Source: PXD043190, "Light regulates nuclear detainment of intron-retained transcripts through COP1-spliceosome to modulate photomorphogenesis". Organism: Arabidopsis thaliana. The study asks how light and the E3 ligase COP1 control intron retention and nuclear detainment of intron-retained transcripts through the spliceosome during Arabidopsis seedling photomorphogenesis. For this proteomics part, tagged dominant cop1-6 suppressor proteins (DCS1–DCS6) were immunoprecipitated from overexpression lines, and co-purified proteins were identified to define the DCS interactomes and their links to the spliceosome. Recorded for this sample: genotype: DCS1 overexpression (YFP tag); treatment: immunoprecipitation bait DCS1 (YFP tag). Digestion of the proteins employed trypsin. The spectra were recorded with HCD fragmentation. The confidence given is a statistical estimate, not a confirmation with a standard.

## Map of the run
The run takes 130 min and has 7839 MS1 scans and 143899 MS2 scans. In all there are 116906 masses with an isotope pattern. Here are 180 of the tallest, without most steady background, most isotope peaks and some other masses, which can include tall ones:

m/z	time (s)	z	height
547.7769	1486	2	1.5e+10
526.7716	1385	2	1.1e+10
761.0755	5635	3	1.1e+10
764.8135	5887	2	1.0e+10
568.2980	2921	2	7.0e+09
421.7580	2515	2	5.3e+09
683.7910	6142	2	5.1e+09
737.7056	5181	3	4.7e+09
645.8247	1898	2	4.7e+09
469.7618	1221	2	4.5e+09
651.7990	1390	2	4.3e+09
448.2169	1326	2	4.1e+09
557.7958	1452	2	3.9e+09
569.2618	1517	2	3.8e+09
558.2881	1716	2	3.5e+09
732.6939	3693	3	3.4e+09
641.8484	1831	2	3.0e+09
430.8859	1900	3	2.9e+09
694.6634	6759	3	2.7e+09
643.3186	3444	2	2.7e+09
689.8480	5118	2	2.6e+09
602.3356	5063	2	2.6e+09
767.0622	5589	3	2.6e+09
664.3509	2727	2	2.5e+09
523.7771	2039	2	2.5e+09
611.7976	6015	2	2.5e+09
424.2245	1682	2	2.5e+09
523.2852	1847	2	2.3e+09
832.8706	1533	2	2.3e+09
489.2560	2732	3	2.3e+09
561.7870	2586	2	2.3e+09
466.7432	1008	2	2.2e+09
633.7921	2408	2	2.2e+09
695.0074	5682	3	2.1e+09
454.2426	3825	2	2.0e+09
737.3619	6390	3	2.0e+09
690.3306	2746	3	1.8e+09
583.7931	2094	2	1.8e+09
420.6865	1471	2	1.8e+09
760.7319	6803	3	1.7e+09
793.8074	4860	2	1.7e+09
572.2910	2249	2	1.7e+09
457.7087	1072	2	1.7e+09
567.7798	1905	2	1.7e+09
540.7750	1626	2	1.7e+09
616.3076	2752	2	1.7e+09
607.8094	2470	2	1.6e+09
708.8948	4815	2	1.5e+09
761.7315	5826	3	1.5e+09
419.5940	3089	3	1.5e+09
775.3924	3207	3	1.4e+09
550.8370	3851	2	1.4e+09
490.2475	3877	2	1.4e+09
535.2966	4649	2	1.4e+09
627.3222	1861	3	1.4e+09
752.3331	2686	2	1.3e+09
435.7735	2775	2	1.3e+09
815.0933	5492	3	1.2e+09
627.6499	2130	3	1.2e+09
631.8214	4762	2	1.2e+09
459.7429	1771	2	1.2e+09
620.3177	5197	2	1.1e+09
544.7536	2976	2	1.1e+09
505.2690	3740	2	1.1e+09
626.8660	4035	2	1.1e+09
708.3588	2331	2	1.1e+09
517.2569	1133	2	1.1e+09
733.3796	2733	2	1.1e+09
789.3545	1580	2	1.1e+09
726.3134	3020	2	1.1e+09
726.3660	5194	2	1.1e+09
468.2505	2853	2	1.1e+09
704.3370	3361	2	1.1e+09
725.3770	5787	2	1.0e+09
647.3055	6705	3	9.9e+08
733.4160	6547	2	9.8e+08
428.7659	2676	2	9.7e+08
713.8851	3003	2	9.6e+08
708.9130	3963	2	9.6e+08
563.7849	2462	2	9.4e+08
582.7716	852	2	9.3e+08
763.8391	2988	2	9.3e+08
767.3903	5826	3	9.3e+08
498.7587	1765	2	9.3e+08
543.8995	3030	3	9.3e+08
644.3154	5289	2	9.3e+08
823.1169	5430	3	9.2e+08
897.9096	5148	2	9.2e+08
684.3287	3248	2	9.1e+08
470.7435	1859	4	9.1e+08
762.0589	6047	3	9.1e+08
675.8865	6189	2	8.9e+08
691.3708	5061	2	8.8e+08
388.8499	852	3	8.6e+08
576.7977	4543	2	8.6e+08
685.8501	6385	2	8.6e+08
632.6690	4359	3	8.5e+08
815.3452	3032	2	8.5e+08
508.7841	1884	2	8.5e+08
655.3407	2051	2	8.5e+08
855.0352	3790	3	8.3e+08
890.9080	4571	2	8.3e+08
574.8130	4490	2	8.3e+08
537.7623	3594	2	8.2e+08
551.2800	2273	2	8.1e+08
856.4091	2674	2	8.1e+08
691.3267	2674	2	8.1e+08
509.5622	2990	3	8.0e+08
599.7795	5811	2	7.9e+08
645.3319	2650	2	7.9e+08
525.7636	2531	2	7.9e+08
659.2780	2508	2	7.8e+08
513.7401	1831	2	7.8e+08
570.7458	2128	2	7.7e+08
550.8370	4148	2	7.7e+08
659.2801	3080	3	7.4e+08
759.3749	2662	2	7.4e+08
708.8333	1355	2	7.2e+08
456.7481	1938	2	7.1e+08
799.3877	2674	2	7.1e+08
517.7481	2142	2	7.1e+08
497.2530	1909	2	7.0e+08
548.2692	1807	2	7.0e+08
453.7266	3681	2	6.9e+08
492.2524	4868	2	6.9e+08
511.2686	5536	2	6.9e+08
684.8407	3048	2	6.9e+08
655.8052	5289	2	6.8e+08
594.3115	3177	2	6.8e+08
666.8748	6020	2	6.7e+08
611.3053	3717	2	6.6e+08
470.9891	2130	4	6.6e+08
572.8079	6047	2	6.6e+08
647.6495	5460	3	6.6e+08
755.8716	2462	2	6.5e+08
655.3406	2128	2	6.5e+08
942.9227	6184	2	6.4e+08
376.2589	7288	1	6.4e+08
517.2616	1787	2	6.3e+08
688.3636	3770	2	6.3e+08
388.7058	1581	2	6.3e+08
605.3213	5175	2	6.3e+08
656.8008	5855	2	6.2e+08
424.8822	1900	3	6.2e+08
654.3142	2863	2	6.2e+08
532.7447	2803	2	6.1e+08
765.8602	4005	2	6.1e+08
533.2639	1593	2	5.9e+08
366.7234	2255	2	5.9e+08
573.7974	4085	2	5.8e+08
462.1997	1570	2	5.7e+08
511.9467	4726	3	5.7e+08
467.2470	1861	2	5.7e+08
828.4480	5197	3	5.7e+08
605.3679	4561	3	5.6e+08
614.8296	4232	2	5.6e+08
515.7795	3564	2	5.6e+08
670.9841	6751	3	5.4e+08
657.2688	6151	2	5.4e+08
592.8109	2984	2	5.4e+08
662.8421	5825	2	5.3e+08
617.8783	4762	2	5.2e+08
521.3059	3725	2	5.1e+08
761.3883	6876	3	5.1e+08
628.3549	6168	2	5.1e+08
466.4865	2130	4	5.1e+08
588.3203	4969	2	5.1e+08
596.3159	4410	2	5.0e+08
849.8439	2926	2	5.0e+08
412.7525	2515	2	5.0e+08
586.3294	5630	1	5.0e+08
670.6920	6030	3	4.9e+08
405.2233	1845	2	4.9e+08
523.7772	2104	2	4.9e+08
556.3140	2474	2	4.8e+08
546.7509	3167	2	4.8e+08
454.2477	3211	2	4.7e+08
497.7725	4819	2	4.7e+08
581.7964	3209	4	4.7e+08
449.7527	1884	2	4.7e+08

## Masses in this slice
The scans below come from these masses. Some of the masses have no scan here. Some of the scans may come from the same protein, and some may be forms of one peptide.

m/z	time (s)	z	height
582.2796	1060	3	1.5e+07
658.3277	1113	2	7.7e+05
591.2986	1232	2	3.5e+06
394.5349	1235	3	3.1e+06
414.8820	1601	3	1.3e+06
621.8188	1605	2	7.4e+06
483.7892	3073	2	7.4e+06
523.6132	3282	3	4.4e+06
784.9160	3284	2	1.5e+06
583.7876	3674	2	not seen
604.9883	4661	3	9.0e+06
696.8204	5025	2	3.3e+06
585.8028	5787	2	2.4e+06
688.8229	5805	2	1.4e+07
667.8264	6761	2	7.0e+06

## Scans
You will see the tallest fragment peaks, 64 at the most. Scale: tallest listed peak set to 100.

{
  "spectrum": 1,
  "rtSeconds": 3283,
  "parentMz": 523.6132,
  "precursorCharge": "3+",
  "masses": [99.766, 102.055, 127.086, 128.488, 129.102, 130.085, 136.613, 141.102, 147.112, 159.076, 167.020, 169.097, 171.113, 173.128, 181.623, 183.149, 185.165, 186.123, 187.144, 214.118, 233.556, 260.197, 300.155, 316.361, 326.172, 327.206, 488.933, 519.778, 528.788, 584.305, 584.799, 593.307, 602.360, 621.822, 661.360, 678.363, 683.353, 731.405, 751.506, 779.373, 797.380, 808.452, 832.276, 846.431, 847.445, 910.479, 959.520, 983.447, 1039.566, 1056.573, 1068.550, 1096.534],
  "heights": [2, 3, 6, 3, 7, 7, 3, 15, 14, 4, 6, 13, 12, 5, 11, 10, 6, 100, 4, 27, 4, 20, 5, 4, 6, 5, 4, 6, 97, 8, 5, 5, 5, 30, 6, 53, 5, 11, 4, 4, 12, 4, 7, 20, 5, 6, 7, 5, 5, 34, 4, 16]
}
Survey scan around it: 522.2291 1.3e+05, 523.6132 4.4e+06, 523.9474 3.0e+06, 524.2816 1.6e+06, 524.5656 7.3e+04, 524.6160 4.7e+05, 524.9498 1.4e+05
Top candidate: NVLGEPIDERGEIK [0.99]
Annotated peaks: 102.06 [imm E] | 129.10 [y1-H2O] | 130.09 [y1-NH3] | 147.11 [y1] | 171.11 [internal LG] | 186.12 [a2] | 214.12 [b2] | 260.20 [y2] | 300.16 [internal LGE] | 326.17 [internal PID] | 327.21 [b3] | 519.78 [y9-H2O++] | 528.79 [y9++] | 584.31 [y10-H2O++] | 584.80 [y10-NH3++] | 593.31 [y10++] | 602.36 [y5] | 621.82 [y11++] | 678.36 [y12++] | 731.41 [y6] | 846.43 [y7] | 959.52 [y8] | 1056.57 [y9]

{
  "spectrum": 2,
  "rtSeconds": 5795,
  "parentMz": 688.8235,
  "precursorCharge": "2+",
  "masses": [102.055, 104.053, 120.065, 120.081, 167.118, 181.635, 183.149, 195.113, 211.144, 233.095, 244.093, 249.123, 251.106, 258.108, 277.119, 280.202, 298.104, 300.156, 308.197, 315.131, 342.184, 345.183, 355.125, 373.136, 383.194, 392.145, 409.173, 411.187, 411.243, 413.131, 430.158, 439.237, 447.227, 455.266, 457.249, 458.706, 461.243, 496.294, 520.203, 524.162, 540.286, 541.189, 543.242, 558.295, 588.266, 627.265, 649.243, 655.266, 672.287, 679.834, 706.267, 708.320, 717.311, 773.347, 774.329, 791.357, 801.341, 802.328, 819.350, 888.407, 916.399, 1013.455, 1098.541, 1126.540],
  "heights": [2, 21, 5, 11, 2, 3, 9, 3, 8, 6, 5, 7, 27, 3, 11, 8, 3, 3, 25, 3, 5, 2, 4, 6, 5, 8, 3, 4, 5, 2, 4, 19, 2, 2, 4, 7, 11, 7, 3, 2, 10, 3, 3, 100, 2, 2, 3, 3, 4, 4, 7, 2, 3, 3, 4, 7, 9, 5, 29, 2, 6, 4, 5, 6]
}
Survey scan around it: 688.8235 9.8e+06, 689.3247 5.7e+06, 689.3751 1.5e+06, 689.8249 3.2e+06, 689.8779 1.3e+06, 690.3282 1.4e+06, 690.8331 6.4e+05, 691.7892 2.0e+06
Top candidate: FEDQEGLPPIMT [0.99]
Annotated peaks: 102.06 [y1-H2O] | 104.05 [imm M] | 120.07 [y1] | 120.08 [imm F] | 167.12 [internal PP-CO] | 183.15 [internal LP-CO] | 195.11 [internal PP] | 211.14 [internal LP] | 233.10 [y2-H2O] | 244.09 [internal DQ] | 249.12 [a2] | 251.11 [y2] | 258.11 [internal QE] | 277.12 [b2] | 300.16 [internal EGL] | 308.20 [internal LPP] | 315.13 [internal QEG] | 342.18 [internal PIM] | 355.13 [internal EDQ-H2O] | 373.14 [internal EDQ] | 392.15 [b3] | 430.16 [internal DQEG] | 439.24 [internal PPIM] | 461.24 [y4] | 520.20 [b4] | 540.29 [y5-H2O] | 558.30 [y5] | 649.24 [b5] | 706.27 [b6] | 791.36 [a7] | 801.34 [b7-H2O] | 802.33 [b7-NH3] | 819.35 [b7] | 888.41 [a8] | 916.40 [b8] | 1013.46 [b9] | 1098.54 [a10] | 1126.54 [b10]

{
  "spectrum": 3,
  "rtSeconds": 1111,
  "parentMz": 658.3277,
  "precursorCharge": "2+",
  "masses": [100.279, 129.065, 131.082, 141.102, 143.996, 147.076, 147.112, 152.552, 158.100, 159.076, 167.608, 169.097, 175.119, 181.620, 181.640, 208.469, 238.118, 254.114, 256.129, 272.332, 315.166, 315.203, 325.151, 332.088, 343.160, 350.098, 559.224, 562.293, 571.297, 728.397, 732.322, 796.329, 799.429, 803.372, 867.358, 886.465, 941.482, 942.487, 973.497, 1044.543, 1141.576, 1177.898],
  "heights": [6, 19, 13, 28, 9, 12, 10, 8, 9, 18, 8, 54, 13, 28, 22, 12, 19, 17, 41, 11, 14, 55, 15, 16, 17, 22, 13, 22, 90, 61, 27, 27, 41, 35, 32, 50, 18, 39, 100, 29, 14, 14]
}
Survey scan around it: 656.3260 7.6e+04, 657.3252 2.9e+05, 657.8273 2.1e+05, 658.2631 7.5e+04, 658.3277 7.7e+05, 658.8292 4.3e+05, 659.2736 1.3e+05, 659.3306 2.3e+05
Top candidate: SSPASSAAPSSAPAK [0.99]
Annotated peaks: 131.08 [internal AS-CO] | 141.10 [internal PA-CO] | 147.08 [a2] | 147.11 [y1] | 159.08 [internal AS] | 169.10 [internal PA] | 238.12 [internal SPA-H2O] | 254.11 [b3-H2O] | 256.13 [internal SPA] | 315.17 [a4] | 315.20 [y3] | 325.15 [b4-H2O] | 343.16 [b4] | 562.29 [y13-H2O++] | 571.30 [y13++] | 728.40 [y8] | 799.43 [y9] | 886.47 [y10] | 973.50 [y11] | 1044.54 [y12] | 1141.58 [y13]

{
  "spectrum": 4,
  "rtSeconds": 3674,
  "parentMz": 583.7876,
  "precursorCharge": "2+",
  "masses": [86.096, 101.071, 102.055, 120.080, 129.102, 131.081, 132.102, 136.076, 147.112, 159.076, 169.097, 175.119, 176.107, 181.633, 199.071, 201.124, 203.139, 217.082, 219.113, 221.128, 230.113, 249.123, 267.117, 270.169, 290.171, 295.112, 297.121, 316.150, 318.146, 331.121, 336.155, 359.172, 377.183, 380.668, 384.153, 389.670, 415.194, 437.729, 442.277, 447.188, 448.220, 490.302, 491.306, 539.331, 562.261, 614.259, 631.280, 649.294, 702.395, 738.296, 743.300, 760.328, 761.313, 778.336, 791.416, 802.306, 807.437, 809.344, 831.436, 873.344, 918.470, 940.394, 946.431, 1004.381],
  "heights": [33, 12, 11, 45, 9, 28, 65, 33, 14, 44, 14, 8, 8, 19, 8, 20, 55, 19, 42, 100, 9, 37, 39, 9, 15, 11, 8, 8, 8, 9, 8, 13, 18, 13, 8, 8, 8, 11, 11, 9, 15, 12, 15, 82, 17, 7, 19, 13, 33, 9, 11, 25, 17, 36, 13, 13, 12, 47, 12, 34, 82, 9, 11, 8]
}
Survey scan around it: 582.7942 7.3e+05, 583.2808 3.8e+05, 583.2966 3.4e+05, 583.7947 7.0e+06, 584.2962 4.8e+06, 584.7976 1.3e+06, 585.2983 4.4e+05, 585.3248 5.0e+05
Top candidate: FTQANSEVSAL [0.99]
Annotated peaks: 86.10 [imm L/I] | 101.07 [imm Q] | 102.06 [imm E] | 120.08 [imm F] | 131.08 [internal SA-CO] | 132.10 [y1] | 159.08 [internal SA] | 199.07 [internal SE-H2O] | 203.14 [y2] | 217.08 [internal SE] | 221.13 [a2] | 230.11 [internal TQ] | 249.12 [b2] | 290.17 [y3] | 316.15 [internal SEV] | 359.17 [b3-H2O] | 377.18 [b3] | 415.19 [internal TQAN] | 448.22 [b4] | 562.26 [b5] | 631.28 [b6-H2O] | 649.29 [b6] | 760.33 [b7-H2O] | 761.31 [b7-NH3] | 778.34 [b7] | 946.43 [b9-H2O]

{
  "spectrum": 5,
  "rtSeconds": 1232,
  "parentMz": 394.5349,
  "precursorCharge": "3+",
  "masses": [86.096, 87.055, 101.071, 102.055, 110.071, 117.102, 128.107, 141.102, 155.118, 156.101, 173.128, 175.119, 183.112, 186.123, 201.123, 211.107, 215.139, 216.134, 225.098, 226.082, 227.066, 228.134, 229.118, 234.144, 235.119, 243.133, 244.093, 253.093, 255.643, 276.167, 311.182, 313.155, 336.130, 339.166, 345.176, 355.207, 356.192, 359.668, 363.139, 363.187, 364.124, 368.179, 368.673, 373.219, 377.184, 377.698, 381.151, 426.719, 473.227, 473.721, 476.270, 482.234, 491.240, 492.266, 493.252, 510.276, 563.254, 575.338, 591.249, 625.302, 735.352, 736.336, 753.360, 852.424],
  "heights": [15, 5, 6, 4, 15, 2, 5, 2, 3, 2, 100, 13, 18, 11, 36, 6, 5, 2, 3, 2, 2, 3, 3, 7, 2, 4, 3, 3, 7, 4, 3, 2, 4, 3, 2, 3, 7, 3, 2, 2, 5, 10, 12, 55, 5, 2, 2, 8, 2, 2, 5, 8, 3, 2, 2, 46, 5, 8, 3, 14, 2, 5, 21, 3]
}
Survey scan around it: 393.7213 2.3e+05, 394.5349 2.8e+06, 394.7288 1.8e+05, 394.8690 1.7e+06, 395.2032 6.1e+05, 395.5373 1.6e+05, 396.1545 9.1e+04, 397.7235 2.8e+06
Top candidate: SLEVQDHPTR [0.99]
Annotated peaks: 86.10 [imm L/I] | 101.07 [imm Q] | 102.06 [imm E] | 110.07 [imm H] | 173.13 [a2] | 175.12 [y1] | 183.11 [b2-H2O] | 201.12 [b2] | 211.11 [internal EV-H2O] | 215.14 [internal LE-CO] | 225.10 [internal DH-CO] | 228.13 [internal VQ] | 229.12 [internal EV] | 235.12 [internal HP] | 243.13 [internal LE] | 244.09 [internal QD] | 253.09 [internal DH] | 255.64 [y4++] | 276.17 [y2] | 313.16 [y5++] | 355.21 [y3-H2O] | 356.19 [y3-NH3] | 368.18 [y6-H2O++] | 368.67 [y6-NH3++] | 373.22 [y3] | 377.18 [y6++] | 381.15 [internal QDH] | 426.72 [y7++] | 482.23 [y8-H2O++] | 491.24 [y8++] | 492.27 [y4-H2O] | 493.25 [y4-NH3] | 510.28 [y4] | 625.30 [y5] | 735.35 [y6-H2O] | 736.34 [y6-NH3] | 753.36 [y6] | 852.42 [y7]

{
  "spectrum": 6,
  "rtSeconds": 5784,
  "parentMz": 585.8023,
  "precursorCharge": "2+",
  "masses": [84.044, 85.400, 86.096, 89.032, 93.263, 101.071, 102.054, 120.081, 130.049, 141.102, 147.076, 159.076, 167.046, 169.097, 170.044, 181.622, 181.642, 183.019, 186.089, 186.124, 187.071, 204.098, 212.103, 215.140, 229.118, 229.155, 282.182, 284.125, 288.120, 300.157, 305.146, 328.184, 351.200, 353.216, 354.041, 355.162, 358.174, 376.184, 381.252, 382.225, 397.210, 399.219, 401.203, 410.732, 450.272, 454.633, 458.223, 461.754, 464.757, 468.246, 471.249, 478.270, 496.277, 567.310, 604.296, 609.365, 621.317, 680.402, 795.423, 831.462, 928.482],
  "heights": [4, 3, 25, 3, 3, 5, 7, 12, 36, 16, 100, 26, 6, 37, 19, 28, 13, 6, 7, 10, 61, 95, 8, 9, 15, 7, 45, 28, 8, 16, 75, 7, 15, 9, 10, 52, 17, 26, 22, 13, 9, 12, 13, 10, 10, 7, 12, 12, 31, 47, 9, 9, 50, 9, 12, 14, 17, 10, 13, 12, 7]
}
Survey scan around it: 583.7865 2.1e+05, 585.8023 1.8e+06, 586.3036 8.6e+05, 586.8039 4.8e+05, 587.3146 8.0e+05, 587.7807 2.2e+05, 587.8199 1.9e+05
Top candidate: DAPALVDLATGQ [0.99]
Annotated peaks: 84.04 [imm Q-NH3] | 86.10 [imm L/I] | 101.07 [imm Q] | 130.05 [y1-NH3] | 141.10 [internal AP-CO] | 147.08 [y1] | 159.08 [a2] | 169.10 [internal AP] | 186.09 [y2-H2O] | 187.07 [b2] | 204.10 [y2] | 229.12 [internal DL] | 282.18 [internal PAL] | 284.13 [b3] | 288.12 [y3-NH3] | 300.16 [internal DLA] | 305.15 [y3] | 355.16 [b4] | 358.17 [y4-H2O] | 376.18 [y4] | 381.25 [internal PALV] | 401.20 [internal DLAT] | 468.25 [b5] | 471.25 [y5-H2O] | 496.28 [internal PALVD] | 567.31 [b6] | 604.30 [y6] | 609.37 [internal PALVDL] | 795.42 [b8]

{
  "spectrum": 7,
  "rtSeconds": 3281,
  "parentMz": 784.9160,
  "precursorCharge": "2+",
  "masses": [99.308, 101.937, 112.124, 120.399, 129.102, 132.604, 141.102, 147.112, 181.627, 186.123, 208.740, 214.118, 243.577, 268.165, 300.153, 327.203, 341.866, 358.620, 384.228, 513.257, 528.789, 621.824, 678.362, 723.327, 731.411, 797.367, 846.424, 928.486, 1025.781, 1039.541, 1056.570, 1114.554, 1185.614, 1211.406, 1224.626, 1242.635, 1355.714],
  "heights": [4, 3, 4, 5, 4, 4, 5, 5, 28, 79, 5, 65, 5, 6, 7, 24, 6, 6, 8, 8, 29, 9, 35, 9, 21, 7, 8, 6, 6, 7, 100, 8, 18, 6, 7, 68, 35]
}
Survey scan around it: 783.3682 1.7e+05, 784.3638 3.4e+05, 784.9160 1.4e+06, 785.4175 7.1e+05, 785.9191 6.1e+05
The same neutral mass as scan 1, in a different charge state and at about the same time. Recurring here: that scan's b3, y1, y6, y7, y9, y9++, y11++ and y12++.
Top candidate: NVLGEPIDERGEIK [0.99]
Annotated peaks: 129.10 [y1-H2O] | 147.11 [y1] | 186.12 [a2] | 214.12 [b2] | 300.15 [internal LGE] | 327.20 [b3] | 384.23 [b4] | 528.79 [y9++] | 621.82 [y11++] | 678.36 [y12++] | 731.41 [y6] | 846.42 [y7] | 1039.54 [y9-NH3] | 1056.57 [y9] | 1185.61 [y10] | 1224.63 [y11-H2O] | 1242.64 [y11] | 1355.71 [y12]

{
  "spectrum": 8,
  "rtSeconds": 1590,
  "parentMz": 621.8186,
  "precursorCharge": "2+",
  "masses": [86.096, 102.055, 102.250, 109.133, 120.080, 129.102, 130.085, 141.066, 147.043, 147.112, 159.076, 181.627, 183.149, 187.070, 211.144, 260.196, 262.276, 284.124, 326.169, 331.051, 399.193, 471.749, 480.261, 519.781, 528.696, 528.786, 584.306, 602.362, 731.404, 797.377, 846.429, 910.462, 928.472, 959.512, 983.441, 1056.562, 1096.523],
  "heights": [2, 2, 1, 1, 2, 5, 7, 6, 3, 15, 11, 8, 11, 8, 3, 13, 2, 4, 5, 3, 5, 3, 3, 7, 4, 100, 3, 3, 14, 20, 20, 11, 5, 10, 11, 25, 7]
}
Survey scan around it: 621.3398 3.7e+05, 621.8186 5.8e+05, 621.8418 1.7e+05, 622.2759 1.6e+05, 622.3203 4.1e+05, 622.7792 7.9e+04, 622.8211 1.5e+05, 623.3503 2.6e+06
Relative to scan 7, this peptide measures about 326.19 Da lighter. The peaks in common include scan 7's y1, y6, y7, y9 and y9++.
Top candidate: GEPIDERGEIK [0.99]
Annotated peaks: 86.10 [imm L/I] | 102.06 [imm E] | 129.10 [y1-H2O] | 130.09 [y1-NH3] | 147.11 [y1] | 159.08 [a2] | 183.15 [internal PI-CO] | 187.07 [b2] | 211.14 [internal PI] | 260.20 [y2] | 284.12 [b3] | 326.17 [internal PID] | 399.19 [b7++] | 471.75 [y8-NH3++] | 480.26 [y8++] | 519.78 [y9-H2O++] | 528.79 [y9++] | 584.31 [y10-H2O++] | 602.36 [y5] | 731.40 [y6] | 797.38 [b7] | 846.43 [y7] | 959.51 [y8] | 983.44 [b9] | 1056.56 [y9] | 1096.52 [b10]

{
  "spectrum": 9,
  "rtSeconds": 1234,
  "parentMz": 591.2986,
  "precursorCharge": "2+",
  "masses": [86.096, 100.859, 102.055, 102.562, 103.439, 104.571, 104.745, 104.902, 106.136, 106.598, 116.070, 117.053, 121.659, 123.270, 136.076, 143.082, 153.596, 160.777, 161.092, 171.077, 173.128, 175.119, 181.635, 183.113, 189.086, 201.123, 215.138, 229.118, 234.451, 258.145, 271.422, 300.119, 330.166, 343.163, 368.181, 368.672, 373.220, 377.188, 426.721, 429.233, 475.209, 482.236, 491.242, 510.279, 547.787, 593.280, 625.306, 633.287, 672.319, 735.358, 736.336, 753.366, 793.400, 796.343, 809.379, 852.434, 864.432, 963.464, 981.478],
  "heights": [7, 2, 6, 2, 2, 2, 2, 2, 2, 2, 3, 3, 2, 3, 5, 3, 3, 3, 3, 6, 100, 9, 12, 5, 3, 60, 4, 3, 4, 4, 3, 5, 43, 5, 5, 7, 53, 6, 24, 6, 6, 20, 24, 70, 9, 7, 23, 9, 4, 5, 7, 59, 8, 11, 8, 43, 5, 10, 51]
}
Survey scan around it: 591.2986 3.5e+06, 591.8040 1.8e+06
The same neutral mass as scan 5, at another charge and at about the same time. Shared peaks include that scan's y3, y4, y5, y6, y6++, y7, y7++ and y8++.
Top candidate: SLEVQDHPTR [0.99]
Annotated peaks: 86.10 [imm L/I] | 102.06 [imm E] | 173.13 [a2] | 175.12 [y1] | 183.11 [b2-H2O] | 201.12 [b2] | 229.12 [internal EV] | 330.17 [b3] | 343.16 [internal VQD] | 368.18 [y6-H2O++] | 368.67 [y6-NH3++] | 373.22 [y3] | 377.19 [y6++] | 426.72 [y7++] | 429.23 [b4] | 482.24 [y8-H2O++] | 491.24 [y8++] | 510.28 [y4] | 547.79 [y9++] | 625.31 [y5] | 672.32 [b6] | 735.36 [y6-H2O] | 736.34 [y6-NH3] | 753.37 [y6] | 809.38 [b7] | 852.43 [y7] | 963.46 [y8-H2O] | 981.48 [y8]

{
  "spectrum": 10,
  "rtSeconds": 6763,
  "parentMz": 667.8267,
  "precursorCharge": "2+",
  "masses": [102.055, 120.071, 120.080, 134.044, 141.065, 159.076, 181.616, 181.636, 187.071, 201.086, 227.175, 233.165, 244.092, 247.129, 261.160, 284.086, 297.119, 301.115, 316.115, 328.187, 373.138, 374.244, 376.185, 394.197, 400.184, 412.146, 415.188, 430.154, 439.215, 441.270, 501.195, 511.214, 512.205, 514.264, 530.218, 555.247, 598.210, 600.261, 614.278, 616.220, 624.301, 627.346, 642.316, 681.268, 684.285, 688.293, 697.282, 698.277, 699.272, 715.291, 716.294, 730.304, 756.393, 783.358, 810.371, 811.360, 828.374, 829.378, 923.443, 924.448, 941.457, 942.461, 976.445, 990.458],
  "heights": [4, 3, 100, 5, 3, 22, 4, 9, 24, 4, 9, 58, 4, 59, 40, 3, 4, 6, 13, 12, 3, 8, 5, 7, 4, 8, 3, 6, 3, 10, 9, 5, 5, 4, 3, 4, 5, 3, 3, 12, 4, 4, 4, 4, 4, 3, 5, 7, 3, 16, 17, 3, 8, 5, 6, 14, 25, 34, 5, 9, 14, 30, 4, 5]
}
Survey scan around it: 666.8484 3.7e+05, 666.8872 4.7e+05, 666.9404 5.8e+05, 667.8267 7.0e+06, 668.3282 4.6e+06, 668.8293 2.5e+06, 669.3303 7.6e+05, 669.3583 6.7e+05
Top candidate: DAEGQDVLLFID [0.99]
Annotated peaks: 102.06 [imm E] | 120.08 [imm F] | 134.04 [y1] | 159.08 [a2] | 187.07 [b2] | 201.09 [internal AE] | 227.18 [internal LL] | 233.17 [internal LF-CO] | 244.09 [internal QD] | 247.13 [y2] | 261.16 [internal LF] | 301.12 [internal GQD] | 316.12 [b3] | 328.19 [internal DVL] | 373.14 [b4] | 374.24 [internal LLF] | 376.19 [y3-H2O] | 394.20 [y3] | 400.18 [internal GQDV] | 430.15 [internal EGQD] | 441.27 [internal DVLL] | 501.20 [b5] | 598.21 [b6-H2O] | 616.22 [b6] | 697.28 [b7-H2O] | 715.29 [b7] | 810.37 [b8-H2O] | 828.37 [b8] | 923.44 [b9-H2O] | 941.46 [b9]

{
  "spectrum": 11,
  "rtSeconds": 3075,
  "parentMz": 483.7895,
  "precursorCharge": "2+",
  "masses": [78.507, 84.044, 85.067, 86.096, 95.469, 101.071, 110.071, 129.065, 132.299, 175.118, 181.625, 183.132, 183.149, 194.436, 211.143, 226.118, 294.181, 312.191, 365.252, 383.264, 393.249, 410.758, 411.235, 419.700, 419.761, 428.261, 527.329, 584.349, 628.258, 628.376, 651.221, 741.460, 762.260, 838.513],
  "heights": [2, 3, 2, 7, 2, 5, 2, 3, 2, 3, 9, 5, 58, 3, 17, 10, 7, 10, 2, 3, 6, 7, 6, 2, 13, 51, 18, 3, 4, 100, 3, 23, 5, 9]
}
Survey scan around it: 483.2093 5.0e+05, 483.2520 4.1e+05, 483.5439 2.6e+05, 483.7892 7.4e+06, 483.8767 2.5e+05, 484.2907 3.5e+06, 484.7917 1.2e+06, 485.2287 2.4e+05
Top candidate: GAPITVPVGR [0.99]
Annotated peaks: 86.10 [imm L/I] | 101.07 [a2] | 129.07 [b2] | 175.12 [y1] | 183.15 [internal PI-CO] | 211.14 [internal PI] | 226.12 [b3] | 294.18 [internal PIT-H2O] | 312.19 [internal PIT] | 410.76 [y8-H2O++] | 411.24 [y4-NH3] | 419.76 [y8++] | 428.26 [y4] | 527.33 [y5] | 628.38 [y6] | 741.46 [y7] | 838.51 [y8]

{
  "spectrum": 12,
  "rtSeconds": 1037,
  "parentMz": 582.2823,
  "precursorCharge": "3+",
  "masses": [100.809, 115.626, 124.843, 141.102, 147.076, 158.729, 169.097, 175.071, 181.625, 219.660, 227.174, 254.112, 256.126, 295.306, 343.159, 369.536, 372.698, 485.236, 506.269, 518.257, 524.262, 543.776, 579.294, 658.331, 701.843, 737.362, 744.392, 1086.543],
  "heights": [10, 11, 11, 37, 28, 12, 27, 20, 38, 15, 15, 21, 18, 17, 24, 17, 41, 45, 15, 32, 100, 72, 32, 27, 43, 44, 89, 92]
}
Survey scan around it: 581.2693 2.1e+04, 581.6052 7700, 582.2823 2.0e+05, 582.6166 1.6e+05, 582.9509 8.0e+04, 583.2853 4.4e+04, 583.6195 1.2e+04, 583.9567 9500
Top candidate: SSPASSAAPSSAPAKDEGK [0.90]
Annotated peaks: 141.10 [internal PA-CO] | 147.08 [a2] | 169.10 [internal PA] | 175.07 [b2] | 254.11 [b3-H2O] | 343.16 [b4] | 372.70 [y7++] | 485.24 [internal PASSAA] | 524.26 [y17+++] | 543.78 [y11++] | 579.29 [y12++] | 658.33 [y14++] | 701.84 [y15++] | 737.36 [y16++] | 744.39 [y7] | 1086.54 [y11]

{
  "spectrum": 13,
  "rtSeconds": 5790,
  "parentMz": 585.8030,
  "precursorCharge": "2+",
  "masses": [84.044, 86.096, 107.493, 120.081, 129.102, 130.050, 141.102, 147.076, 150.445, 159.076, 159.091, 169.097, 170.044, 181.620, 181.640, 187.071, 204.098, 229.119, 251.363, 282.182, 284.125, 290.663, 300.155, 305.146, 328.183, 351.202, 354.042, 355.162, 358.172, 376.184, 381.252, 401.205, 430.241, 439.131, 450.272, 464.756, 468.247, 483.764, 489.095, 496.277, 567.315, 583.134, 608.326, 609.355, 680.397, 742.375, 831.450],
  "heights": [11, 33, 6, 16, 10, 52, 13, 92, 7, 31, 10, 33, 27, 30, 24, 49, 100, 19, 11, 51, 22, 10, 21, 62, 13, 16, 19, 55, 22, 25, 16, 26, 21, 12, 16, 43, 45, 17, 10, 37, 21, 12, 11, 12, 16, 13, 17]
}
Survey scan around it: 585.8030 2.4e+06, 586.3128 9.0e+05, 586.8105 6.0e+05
The same precursor as scan 6 and at about the same time. Shared peaks include that scan's b3, b4, b5, b6, y1, y2, y3 and y4.
Top candidate: DAPALVDLATGQ [0.99]
Annotated peaks: 84.04 [imm Q-NH3] | 86.10 [imm L/I] | 130.05 [y1-NH3] | 141.10 [internal AP-CO] | 147.08 [y1] | 159.08 [a2] | 169.10 [internal AP] | 187.07 [b2] | 204.10 [y2] | 229.12 [internal DL] | 282.18 [internal PAL] | 284.13 [b3] | 300.16 [internal DLA] | 305.15 [y3] | 355.16 [b4] | 358.17 [y4-H2O] | 376.18 [y4] | 381.25 [internal PALV] | 401.21 [internal DLAT] | 468.25 [b5] | 496.28 [internal PALVD] | 567.32 [b6]

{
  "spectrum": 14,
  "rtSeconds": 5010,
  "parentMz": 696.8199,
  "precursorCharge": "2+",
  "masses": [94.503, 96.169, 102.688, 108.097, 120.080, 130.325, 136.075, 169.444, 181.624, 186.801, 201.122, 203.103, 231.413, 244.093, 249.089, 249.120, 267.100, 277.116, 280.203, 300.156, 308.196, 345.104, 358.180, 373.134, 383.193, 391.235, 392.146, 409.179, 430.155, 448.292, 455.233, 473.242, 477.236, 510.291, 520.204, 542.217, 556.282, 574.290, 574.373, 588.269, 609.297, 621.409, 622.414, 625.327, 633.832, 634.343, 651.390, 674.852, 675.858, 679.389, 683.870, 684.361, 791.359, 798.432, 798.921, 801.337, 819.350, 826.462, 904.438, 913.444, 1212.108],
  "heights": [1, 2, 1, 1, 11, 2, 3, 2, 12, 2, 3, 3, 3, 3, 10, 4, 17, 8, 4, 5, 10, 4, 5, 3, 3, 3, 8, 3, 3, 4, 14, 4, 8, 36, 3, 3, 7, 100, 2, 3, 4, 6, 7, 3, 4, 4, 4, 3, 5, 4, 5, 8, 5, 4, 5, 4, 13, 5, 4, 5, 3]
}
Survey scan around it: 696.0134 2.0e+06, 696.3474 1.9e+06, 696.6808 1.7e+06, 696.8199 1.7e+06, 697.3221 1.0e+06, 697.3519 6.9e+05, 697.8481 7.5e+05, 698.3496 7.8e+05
Compared with scan 2, this peptide measures about 15.99 Da heavier. The peaks in common include that scan's b2, b3, b4 and b7. Shifted by that mass: that scan's y2 to 267.10, y4 to 477.24, y5 to 574.29.
Top candidate: FEDQEGLPPIM(ox)T [0.99]
Annotated peaks: 120.08 [imm F] | 203.10 [y2-CH4SO] | 244.09 [internal DQ] | 249.09 [y2-H2O] | 249.12 [a2] | 267.10 [y2] | 277.12 [b2] | 300.16 [internal EGL] | 308.20 [internal LPP] | 358.18 [internal PIM(ox)] | 373.13 [internal EDQ] | 392.15 [b3] | 430.16 [internal DQEG] | 455.23 [internal PPIM(ox)] | 477.24 [y4] | 510.29 [y5-CH4SO] | 520.20 [b4] | 556.28 [y5-H2O] | 574.29 [y5] | 791.36 [a7] | 801.34 [b7-H2O] | 819.35 [b7]

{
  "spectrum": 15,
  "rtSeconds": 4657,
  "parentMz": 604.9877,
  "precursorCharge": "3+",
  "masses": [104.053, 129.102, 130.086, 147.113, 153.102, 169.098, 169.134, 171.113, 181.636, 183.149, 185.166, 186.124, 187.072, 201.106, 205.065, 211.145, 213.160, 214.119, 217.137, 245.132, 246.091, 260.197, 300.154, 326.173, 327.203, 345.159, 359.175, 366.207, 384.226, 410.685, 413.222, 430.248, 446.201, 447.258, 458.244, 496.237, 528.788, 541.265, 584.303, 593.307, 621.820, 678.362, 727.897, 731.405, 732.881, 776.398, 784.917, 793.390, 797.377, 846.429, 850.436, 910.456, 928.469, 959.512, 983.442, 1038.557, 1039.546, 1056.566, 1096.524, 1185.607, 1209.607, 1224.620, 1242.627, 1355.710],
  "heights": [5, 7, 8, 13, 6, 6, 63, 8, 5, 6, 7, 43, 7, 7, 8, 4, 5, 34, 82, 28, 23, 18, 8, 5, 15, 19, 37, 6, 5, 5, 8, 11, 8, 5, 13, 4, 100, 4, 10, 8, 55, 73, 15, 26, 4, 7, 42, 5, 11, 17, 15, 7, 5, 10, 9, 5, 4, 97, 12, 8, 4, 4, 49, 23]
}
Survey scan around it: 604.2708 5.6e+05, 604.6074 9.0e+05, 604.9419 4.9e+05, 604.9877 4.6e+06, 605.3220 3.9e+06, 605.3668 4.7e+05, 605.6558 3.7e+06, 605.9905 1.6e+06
Relative to scan 1, the neutral mass is about 244.12 Da heavier. Shared peaks include scan 1's y6, y7, y8, y9, y9++, y10++, y11++ and y12++. Shifted by that mass: scan 1's b2 to 458.24 (b4 here).
Top candidate: IMNVLGEPIDERGEIK [0.99]
Annotated peaks: 104.05 [imm M] | 129.10 [y1-H2O] | 130.09 [y1-NH3] | 147.11 [y1] | 171.11 [internal LG] | 183.15 [internal PI-CO] | 185.17 [internal VL-CO] | 186.12 [internal NV-CO] | 187.07 [internal GE] | 211.15 [internal PI] | 213.16 [internal VL] | 214.12 [internal NV] | 217.14 [a2] | 245.13 [b2] | 246.09 [internal MN] | 260.20 [y2] | 300.15 [internal LGE] | 326.17 [internal PID] | 327.20 [internal NVL] | 345.16 [internal MNV] | 359.18 [b3] | 366.21 [y6++] | 384.23 [internal NVLG] | 430.25 [a4] | 458.24 [b4] | 528.79 [y9++] | 584.30 [y10-H2O++] | 593.31 [y10++] | 621.82 [y11++] | 678.36 [y12++] | 727.90 [y13++] | 731.41 [y6] | 776.40 [y14-NH3++] | 784.92 [y14++] | 846.43 [y7] | 850.44 [y15++] | 959.51 [y8] | 1038.56 [y9-H2O] | 1039.55 [y9-NH3] | 1056.57 [y9] | 1185.61 [y10] | 1224.62 [y11-H2O] | 1242.63 [y11] | 1355.71 [y12]

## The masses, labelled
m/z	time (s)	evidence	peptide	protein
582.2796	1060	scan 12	SSPASSAAPSSAPAKDEGK	At5g08670 (or a close relative)
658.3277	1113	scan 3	SSPASSAAPSSAPAK	At5g08670 (or a close relative)
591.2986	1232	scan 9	SLEVQDHPTR	At5g08670 (or a close relative)
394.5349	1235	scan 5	SLEVQDHPTR	At5g08670 (or a close relative)
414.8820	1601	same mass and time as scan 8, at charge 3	GEPIDERGEIK	At5g08670 (or a close relative)
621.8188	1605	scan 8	GEPIDERGEIK	At5g08670 (or a close relative)
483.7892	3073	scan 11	GAPITVPVGR	At5g08670 (or a close relative)
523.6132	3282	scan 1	NVLGEPIDERGEIK	At5g08670 (or a close relative)
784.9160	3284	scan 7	NVLGEPIDERGEIK	At5g08670 (or a close relative)
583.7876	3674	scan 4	FTQANSEVSAL	At5g08670 (or a close relative)
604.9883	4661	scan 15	IMNVLGEPIDERGEIK	At5g08670 (or a close relative)
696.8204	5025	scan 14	FEDQEGLPPIM(ox)T	At5g08670 (or a close relative)
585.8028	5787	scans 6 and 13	DAPALVDLATGQ	At5g08670 (or a close relative)
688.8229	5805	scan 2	FEDQEGLPPIMT	At5g08670 (or a close relative)
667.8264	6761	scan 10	DAEGQDVLLFID	At5g08670 (or a close relative)

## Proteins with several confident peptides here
- Scans 1, 2, 3, 4, 5, 6, 7, 8, 9, 10, 11, 12, 13, 14 and 15: 11 peptides of ATP synthase subunit beta-1, mitochondrial (At5g08670, P83483). These scans cover residues 54-72, 98-119, 154-163, 169-184, 194-205, 322-333 and 338-348 of its 556 residues. Each could also come from a close relative.